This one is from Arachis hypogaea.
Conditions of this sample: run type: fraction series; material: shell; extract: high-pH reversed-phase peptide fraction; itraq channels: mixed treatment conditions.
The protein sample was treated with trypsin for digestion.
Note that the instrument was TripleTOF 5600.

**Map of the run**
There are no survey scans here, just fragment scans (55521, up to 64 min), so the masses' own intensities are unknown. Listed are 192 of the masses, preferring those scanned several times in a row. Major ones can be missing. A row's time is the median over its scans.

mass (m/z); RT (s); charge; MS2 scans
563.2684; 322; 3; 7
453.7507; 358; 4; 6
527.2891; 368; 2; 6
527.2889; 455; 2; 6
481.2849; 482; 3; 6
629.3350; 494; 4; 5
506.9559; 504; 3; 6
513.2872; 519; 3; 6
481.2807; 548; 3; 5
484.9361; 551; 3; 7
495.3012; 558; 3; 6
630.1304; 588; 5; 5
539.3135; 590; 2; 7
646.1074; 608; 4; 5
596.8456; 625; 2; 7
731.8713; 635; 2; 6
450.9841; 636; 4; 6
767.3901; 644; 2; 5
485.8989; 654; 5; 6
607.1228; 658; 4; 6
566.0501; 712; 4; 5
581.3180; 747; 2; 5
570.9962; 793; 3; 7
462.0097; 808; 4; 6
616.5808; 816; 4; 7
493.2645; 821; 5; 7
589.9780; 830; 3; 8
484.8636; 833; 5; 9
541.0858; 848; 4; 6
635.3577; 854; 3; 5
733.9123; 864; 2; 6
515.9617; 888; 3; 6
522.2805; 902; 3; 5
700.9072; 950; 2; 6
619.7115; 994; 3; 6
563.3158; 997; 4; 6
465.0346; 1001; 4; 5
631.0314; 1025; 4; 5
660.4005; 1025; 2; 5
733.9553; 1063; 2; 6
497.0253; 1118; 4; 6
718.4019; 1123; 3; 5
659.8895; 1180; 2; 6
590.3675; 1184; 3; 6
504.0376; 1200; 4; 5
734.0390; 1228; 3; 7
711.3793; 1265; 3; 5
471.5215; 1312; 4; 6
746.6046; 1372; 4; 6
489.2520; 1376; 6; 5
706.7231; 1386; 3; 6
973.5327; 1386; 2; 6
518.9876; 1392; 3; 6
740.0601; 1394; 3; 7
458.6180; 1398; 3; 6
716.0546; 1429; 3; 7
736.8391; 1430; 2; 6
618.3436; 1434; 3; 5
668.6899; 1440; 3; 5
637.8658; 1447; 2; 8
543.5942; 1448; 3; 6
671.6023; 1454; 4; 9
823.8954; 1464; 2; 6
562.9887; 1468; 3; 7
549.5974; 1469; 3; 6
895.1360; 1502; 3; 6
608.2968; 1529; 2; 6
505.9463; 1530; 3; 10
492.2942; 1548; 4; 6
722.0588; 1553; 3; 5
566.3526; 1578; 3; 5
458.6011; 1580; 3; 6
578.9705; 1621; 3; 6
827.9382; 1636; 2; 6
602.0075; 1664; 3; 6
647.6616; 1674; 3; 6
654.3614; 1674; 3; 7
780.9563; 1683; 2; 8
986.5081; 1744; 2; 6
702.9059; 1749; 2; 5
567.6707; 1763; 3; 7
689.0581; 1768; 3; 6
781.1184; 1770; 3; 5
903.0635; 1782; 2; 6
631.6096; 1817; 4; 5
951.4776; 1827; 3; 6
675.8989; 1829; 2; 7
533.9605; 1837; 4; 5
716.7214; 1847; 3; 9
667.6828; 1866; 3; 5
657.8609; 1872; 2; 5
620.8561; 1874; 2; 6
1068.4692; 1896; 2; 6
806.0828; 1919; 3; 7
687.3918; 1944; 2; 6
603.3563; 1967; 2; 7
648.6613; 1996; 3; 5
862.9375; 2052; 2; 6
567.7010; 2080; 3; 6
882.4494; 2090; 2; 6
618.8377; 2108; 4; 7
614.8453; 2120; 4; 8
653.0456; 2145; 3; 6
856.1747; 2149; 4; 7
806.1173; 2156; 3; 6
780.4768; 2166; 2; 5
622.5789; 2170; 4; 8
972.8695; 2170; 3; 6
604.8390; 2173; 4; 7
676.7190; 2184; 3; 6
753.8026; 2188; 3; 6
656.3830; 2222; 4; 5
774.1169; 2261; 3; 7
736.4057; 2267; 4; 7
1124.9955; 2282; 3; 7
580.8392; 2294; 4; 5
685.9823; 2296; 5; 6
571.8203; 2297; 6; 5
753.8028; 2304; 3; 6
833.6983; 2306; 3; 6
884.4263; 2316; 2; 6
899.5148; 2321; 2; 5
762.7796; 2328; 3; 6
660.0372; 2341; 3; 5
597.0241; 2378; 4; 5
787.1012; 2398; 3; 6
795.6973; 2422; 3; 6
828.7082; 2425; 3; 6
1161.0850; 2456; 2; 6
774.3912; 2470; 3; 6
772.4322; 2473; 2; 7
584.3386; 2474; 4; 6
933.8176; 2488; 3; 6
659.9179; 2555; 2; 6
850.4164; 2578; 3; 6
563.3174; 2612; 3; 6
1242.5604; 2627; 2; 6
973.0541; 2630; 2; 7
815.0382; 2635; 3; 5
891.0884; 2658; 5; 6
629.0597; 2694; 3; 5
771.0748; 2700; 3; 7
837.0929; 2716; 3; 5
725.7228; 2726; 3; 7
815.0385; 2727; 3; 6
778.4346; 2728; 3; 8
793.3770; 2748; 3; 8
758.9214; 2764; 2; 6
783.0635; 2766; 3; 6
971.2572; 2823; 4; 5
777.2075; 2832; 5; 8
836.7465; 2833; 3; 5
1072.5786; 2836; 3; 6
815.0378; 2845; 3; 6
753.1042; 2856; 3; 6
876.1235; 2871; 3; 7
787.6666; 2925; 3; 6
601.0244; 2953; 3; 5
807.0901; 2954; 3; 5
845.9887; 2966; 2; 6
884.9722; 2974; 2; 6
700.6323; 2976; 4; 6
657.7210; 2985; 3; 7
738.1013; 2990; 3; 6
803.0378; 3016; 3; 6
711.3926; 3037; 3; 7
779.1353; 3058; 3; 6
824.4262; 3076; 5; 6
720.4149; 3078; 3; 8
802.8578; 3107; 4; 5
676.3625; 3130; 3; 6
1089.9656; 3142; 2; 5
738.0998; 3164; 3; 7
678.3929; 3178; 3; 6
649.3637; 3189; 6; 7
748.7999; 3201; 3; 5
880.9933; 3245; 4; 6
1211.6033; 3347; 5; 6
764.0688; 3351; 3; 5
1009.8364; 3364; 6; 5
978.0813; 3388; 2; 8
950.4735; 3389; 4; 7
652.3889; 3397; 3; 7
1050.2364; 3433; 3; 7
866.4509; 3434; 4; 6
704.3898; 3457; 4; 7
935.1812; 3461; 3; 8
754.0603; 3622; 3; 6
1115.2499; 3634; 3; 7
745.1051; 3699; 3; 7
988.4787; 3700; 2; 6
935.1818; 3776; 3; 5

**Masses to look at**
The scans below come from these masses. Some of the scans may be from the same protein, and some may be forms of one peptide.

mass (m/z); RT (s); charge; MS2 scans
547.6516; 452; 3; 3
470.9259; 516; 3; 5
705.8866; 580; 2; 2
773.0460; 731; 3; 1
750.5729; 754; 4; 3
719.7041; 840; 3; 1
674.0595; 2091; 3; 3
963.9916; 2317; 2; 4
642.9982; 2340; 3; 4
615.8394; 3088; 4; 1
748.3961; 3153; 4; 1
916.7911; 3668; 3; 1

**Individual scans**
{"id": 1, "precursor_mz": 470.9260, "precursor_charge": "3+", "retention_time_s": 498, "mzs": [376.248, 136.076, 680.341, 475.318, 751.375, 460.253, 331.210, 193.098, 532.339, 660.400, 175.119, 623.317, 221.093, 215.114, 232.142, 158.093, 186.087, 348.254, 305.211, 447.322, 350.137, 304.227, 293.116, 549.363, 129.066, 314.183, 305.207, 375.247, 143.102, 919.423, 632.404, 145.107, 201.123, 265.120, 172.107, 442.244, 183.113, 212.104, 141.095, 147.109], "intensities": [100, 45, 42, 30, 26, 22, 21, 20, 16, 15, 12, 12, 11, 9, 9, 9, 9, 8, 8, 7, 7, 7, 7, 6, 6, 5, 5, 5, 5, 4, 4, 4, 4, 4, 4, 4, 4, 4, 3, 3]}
Labelled peaks: y1 +R 175.12, y2 +G 232.14, y3 +V 331.21, y4 +E 460.25, y5 +Y 623.32, y6 +G 680.34, y7 +A 751.38, b1 +(itraq8)-A 376.25, b2 +V 475.32, b3 +G 532.34, b4 +Q 660.40, y1-NH3 158.09, y2-NH3 215.11, y3-NH3 314.18, y4-H2O 442.24, y9-NH3 919.42, a1 348.25, a2 447.32, a4 632.40, int AG 129.07, int GQ 186.09, int GY-CO 193.10, int GY 221.09, int YE-CO 265.12, int YE 293.12, int GYE 350.14, immonium Y 136.08, cleaved tag 305.21
Sequence: (itraq8)-AVGQAGYEVGR
Posterior probability: 99%

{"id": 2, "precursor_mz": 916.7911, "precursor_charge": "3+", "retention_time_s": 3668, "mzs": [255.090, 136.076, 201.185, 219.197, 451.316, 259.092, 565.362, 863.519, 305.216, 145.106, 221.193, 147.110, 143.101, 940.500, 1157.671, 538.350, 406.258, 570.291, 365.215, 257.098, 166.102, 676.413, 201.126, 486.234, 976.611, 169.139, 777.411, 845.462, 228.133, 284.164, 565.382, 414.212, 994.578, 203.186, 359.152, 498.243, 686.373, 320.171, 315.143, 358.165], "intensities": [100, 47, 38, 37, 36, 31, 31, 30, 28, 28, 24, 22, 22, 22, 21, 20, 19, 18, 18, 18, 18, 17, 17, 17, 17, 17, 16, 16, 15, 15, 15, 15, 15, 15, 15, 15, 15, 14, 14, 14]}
Labelled peaks: none
Sequence: unknown

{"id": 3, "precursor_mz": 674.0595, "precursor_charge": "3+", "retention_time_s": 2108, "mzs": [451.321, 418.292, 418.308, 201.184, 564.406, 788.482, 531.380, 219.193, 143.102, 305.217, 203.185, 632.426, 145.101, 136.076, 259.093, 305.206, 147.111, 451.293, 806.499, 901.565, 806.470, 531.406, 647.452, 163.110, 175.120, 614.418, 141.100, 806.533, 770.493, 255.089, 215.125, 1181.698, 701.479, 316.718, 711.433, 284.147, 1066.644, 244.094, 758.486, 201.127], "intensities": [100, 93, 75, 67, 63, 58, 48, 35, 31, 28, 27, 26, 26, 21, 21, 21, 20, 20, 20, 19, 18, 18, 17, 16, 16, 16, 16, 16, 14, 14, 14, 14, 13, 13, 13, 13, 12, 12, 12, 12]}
Labelled peaks: y1 +K(itraq8) 451.32, y2 +L 564.41, y3 +M(ox) 711.43, b1 +(itraq8)-I 418.29, b2 +I 531.38, b3 +T 632.43, b5 +SS 806.50, b7 +IF 1066.64, b3-H2O 614.42, b5-H2O 788.48, b6-H2O 901.57, int DQ 244.09
Sequence: (itraq8)-IITSSIFDQM(ox)LK(itraq8)
Posterior probability: 99%

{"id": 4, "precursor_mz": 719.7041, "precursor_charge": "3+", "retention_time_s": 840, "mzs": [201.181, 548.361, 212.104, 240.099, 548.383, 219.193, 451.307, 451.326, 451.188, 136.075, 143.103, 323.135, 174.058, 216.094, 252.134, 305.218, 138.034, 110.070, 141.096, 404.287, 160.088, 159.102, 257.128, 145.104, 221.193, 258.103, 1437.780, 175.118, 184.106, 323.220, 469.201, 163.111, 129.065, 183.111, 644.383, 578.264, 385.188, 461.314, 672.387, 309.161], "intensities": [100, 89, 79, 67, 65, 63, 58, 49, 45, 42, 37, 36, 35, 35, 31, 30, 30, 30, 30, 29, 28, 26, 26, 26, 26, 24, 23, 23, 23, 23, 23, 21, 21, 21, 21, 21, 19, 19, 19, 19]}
Labelled peaks: y1 +K(itraq8) 451.33, y2 +P 548.36, b1 +(ac)-M 174.06
Sequence: (ac)-MEQQTQPNPATNINPK(itraq8)
Posterior probability: 60%

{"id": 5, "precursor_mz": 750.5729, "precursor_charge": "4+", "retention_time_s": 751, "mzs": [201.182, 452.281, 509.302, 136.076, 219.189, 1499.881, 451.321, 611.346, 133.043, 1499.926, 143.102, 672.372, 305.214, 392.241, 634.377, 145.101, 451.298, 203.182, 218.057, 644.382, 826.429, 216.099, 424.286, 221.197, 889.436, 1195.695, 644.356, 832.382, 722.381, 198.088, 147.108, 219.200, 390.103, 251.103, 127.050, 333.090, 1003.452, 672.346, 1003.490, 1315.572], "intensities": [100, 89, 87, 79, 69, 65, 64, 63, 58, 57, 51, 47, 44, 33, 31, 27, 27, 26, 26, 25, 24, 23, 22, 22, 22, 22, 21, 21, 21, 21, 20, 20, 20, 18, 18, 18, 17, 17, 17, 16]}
Labelled peaks: y1 +K(itraq8) 451.32, y2 +C(cam) 611.35, y4 +SQ 826.43, b1 +(itraq8)-F 452.28, b2 +G 509.30, b3 +Y 672.37, b4 +C(cam) 832.38, b6 +GN 1003.45, y3-NH3 722.38, b9-H2O 1315.57, a1 424.29, a3 644.38, immonium C(cam) 133.04, immonium Y 136.08, cleaved tag 305.21
Sequence: (itraq8)-FGYC(cam)GNTNDYC(cam)GDGC(cam)QSQC(cam)K(itraq8)
Posterior probability: 90%

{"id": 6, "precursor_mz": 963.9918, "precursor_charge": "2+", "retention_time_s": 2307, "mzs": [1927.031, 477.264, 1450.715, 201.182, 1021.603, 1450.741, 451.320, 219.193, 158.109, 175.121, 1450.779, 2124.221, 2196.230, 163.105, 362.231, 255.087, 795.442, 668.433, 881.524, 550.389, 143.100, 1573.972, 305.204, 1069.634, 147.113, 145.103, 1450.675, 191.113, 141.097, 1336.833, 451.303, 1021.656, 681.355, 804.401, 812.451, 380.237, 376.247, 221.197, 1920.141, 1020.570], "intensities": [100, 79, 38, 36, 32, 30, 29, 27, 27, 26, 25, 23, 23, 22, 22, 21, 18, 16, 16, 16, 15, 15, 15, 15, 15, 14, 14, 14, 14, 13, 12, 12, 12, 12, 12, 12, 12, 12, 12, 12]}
Labelled peaks: y1 +R 175.12, y13 1450.72, b1 +(itraq8)-G 362.23, b2 +N(deam) 477.26, b4 +GF 681.36
Sequence: (itraq8)-GN(deam)GFYSYNAFIAAAR
Posterior probability: 55%

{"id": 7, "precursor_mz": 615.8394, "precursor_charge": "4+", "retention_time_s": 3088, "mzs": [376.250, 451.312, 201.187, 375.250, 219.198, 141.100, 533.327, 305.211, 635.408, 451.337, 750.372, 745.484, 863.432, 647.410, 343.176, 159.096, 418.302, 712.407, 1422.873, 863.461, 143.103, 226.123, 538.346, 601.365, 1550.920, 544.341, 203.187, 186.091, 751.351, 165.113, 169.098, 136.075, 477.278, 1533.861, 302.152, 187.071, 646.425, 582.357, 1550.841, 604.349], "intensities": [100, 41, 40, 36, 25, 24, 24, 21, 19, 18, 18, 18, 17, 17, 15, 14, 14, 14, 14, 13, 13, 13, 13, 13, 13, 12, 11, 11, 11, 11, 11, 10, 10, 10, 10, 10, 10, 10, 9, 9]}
Labelled peaks: y1 +K(itraq8) 451.31, y2 +S 538.35, y3 +P 635.41, b5 750.37, b6 +I 863.43, cleaved tag 305.21
Sequence: (itraq8)-GN(deam)GSEIIALSMAFTQPSK(itraq8)
Posterior probability: 60%

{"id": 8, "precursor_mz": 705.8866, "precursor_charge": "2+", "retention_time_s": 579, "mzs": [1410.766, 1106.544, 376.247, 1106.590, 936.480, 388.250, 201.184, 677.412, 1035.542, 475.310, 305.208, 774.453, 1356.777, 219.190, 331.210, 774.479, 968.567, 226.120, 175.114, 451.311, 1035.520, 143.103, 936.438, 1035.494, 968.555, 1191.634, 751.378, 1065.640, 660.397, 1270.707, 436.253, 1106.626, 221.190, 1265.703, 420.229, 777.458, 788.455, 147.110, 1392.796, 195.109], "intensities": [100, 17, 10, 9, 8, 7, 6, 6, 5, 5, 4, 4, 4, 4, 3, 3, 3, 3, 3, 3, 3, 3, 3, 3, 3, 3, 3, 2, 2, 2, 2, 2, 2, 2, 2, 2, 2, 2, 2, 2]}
Same neutral mass as scan 1, at another charge. The peaks in common include scan 1's b1, b2, b4, y3 and y7.
Labelled peaks: y3 +VGR 331.21, y7 751.38, y9 +GQ 936.44, y10 +V 1035.52, b1 +(itraq8)-A 376.25, b2 +V 475.31, b4 +GQ 660.40, b6 +AG 788.46, parent 1410.77
Sequence: (itraq8)-AVGQAGYEVGR
Posterior probability: 90%

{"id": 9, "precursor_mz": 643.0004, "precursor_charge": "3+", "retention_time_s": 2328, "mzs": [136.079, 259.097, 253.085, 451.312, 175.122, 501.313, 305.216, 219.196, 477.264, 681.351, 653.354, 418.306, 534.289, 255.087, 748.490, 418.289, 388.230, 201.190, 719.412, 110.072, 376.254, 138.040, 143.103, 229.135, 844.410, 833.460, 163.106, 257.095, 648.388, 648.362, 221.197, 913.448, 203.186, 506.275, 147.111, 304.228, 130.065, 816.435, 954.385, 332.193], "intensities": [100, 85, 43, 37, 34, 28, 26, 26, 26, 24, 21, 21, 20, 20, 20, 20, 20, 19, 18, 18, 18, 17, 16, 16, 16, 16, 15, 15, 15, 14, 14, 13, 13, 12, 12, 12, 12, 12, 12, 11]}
Labelled peaks: y1 +R 175.12, y4 +AAA 388.23, y5 +I 501.31, y6 +F 648.39, y7 +A 719.41, y8 +N 833.46, b2 +(itraq8)-GN(deam) 477.26, b3 +G 534.29, b4 +F 681.35, b5 +Y 844.41, y8-NH3 816.44, b6-H2O 913.45, a4 653.35
Sequence: (itraq8)-GN(deam)GFYSYNAFIAAAR
Posterior probability: 98%

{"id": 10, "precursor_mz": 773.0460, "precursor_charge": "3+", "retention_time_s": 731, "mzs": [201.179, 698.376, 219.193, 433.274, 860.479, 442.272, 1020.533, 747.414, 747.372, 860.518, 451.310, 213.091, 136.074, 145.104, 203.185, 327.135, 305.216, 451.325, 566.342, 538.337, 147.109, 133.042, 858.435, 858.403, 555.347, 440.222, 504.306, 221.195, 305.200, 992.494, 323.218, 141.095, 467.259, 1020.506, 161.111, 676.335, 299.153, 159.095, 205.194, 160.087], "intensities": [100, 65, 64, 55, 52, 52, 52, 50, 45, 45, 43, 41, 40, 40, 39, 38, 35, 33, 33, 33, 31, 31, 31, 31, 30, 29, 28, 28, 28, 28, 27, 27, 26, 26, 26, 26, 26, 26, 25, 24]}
Labelled peaks: y1 +K(itraq8) 451.33, y3 +C(cam)S 698.38, y4 +C(cam) 858.40, b1 +(itraq8)-Q 433.27, b2 +A 504.31, b6 860.48, b7 +C(cam) 1020.51, immonium C(cam) 133.04
Sequence: (itraq8)-QAN(deam)GALC(cam)PN(deam)NLC(cam)C(cam)SK(itraq8)
Posterior probability: 45%
Alternative assignments: (itraq8)-QAN(deam)GALC(cam)PNN(deam)LC(cam)C(cam)SK(itraq8), 40%; (itraq8)-QAN(deam)GALC(cam)PNNLC(cam)C(cam)SK(itraq8) picked at isotope +1, 10%

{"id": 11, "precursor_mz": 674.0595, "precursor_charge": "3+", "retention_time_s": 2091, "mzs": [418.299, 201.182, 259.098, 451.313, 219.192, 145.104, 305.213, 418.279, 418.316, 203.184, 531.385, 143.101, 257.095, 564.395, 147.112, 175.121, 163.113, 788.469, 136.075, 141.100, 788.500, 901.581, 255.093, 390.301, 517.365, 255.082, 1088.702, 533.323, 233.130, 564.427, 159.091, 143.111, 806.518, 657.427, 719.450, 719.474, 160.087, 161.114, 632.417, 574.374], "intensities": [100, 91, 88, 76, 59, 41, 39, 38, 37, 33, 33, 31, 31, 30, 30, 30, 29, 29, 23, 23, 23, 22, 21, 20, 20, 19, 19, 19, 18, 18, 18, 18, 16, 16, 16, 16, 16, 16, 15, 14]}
Same precursor as scan 3 and at about the same time. Shared peaks include scan 3's b1, b2, b3, y1 and y2.
Labelled peaks: y1 +K(itraq8) 451.31, y2 +L 564.40, b1 +(itraq8)-I 418.30, b2 +I 531.39, b3 +T 632.42, b4 +S 719.45, b5-H2O 788.47, b6-H2O 901.58, a1 390.30
Sequence: (itraq8)-IITSSIFDQM(ox)LK(itraq8)
Posterior probability: 99%

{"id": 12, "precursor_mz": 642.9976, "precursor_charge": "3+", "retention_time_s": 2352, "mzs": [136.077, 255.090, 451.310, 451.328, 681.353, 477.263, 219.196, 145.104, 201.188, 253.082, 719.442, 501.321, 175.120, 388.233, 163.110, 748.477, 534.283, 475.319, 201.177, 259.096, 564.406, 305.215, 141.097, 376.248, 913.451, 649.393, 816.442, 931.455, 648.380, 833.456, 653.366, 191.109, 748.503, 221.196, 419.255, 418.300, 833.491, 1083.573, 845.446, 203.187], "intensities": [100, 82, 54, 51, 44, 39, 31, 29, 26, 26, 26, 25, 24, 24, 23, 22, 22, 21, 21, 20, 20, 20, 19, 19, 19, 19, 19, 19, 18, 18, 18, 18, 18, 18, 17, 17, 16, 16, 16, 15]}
The same precursor as scan 9 and at about the same time. Shared peaks include scan 9's b2, b3, b4, y1, y4, y5, y6 and y8.
Labelled peaks: y1 +R 175.12, y4 +AAA 388.23, y5 +I 501.32, y6 +F 648.38, y8 +NA 833.46, y10 +SY 1083.57, b2 +(itraq8)-GN(deam) 477.26, b3 +G 534.28, b4 +F 681.35, b6 +YS 931.46, y8-NH3 816.44, b6-H2O 913.45, immonium Y 136.08, cleaved tag 305.22
Sequence: (itraq8)-GN(deam)GFYSYNAFIAAAR
Posterior probability: 98%

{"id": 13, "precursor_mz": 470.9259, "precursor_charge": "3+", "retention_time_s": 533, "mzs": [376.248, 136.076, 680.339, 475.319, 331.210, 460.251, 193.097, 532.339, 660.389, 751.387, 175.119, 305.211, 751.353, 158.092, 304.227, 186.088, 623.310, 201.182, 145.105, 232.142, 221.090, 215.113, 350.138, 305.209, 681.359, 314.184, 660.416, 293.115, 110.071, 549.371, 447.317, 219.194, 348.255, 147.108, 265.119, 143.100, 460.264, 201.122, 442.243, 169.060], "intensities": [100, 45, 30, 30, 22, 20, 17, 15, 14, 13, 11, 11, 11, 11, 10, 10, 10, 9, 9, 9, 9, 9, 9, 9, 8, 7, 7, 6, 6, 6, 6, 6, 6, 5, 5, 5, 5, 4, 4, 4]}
The same precursor as scan 1. Shared peaks include that scan's b4, y1, y2, y3, y4, y5, y6 and y7.
Labelled peaks: y1 +R 175.12, y2 +G 232.14, y3 +V 331.21, y4 +E 460.25, y5 +Y 623.31, y6 +G 680.34, y7 +A 751.39, b1 +(itraq8)-A 376.25, b2 +V 475.32, b3 +G 532.34, b4 +Q 660.39, y1-NH3 158.09, y2-NH3 215.11, y3-NH3 314.18, y4-H2O 442.24, a1 348.26, a2 447.32, int GQ 186.09, int YE-CO 265.12, int YE 293.12, int GYE 350.14, immonium Y 136.08, cleaved tag 305.21
Sequence: (itraq8)-AVGQAGYEVGR
Posterior probability: 99%

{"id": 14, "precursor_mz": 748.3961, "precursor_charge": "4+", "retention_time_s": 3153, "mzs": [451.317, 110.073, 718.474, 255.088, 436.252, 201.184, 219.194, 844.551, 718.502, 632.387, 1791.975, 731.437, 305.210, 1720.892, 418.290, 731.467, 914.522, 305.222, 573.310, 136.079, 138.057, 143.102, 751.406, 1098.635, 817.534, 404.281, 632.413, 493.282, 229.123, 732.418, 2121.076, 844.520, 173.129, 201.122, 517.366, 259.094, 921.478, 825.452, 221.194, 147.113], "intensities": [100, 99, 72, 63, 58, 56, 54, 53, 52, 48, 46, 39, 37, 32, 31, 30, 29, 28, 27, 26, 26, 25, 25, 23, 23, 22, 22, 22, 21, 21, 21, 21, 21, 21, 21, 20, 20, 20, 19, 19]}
Labelled peaks: b1 +(itraq8)-M 436.25, b2 +H 573.31, b5 +LID 914.52, b6++ +A 493.28, b7 +L 1098.64, b13 1720.89, b17 2121.08, y2-H2O 201.12, immonium H 110.07, cleaved tag 305.21
Sequence: (itraq8)-MHLIDALHGLDEAALESHVNITSLS
Posterior probability: 90%

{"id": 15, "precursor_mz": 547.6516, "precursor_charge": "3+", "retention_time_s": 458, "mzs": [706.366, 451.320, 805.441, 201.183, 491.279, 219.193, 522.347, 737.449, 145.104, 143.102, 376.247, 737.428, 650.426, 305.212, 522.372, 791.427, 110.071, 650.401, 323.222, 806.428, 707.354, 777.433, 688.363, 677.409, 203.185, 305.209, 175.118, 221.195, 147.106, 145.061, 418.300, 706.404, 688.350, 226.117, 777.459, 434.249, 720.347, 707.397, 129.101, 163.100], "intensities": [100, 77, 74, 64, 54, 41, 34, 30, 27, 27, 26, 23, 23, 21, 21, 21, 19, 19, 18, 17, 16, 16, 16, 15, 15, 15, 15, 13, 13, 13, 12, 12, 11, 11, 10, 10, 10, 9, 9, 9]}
Labelled peaks: y1 +K(itraq8) 451.32, y2 +A 522.35, y4 +GA 650.43, y5 +S 737.45, b1 +(itraq8)-A 376.25, b2 +D 491.28, b5 +ASG 706.37, b6 +V 805.44, b5-H2O 688.36, int SG 145.06, cleaved tag 305.21
Sequence: (itraq8)-ADASGVVSGAAK(itraq8)
Posterior probability: 99%

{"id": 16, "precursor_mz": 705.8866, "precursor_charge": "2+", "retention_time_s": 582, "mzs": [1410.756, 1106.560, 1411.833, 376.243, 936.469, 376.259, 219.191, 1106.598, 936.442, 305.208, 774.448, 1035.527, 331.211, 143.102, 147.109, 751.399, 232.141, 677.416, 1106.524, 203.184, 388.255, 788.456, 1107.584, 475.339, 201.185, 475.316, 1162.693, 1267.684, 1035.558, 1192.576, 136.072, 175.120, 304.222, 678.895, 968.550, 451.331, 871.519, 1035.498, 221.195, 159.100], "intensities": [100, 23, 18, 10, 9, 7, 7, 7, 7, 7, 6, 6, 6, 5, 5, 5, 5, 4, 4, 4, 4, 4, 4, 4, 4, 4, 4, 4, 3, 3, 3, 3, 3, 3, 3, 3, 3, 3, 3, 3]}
Same precursor as scan 8 and at about the same time. Shared peaks include scan 8's b1, b2, b6, y3, y9 and y10.
Labelled peaks: y1 +R 175.12, y2 +G 232.14, y3 +V 331.21, y9 936.44, y10 +V 1035.53, b1 +(itraq8)-A 376.24, b2 +V 475.32, b6 788.46
Sequence: (itraq8)-AVGQAGYEVGR
Posterior probability: 90%

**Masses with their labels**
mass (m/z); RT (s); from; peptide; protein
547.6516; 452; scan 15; (itraq8)-ADASGVVSGAAK(itraq8); Uncharacterized protein (A0A6B9VBK0)
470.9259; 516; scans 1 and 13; (itraq8)-AVGQAGYEVGR; Uncharacterized protein (A0A6B9VBK0)
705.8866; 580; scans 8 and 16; (itraq8)-AVGQAGYEVGR; Uncharacterized protein (A0A6B9VBK0)
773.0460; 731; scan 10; (itraq8)-QAN(deam)GALC(cam)PN(deam)NLC(cam)C(cam)SK(itraq8) (modification uncertain); chitinase (A0A445EU47)
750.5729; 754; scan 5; (itraq8)-FGYC(cam)GNTNDYC(cam)GDGC(cam)QSQC(cam)K(itraq8); chitinase (A0A445EU47)
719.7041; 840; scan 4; (ac)-MEQQTQPNPATNINPK(itraq8) (uncertain); Hydroxyethylthiazole kinase (A0A445AHG6), if the peptide is right
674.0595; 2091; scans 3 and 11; (itraq8)-IITSSIFDQM(ox)LK(itraq8); chitinase (A0A445EU47)
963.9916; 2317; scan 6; (itraq8)-GN(deam)GFYSYNAFIAAAR (uncertain); chitinase (A0A445EU47), if the peptide is right
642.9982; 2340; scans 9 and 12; (itraq8)-GN(deam)GFYSYNAFIAAAR; chitinase (A0A445EU47)
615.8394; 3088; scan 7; (itraq8)-GN(deam)GSEIIALSMAFTQPSK(itraq8) (uncertain); Hydroxyethylthiazole kinase (A0A445AHG6), if the peptide is right
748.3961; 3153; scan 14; (itraq8)-MHLIDALHGLDEAALESHVNITSLS; Hydroxyethylthiazole kinase (A0A445AHG6)
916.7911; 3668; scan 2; unknown; -

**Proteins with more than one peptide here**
- Scans 1, 8, 13, 15 and 16: 2 peptides of Uncharacterized protein (DS421_19g665770, A0A6B9VBK0). These scans cover residues 32-43 and 132-142 of its 155 residues.
- Scans 3, 5, 9, 10, 11 and 12: 4 peptides of chitinase (Ahy_A01g003889, A0A445EU47). These scans cover residues 35-69, 91-102 and 111-125 of its 328 residues. Scan 6 may belong here too.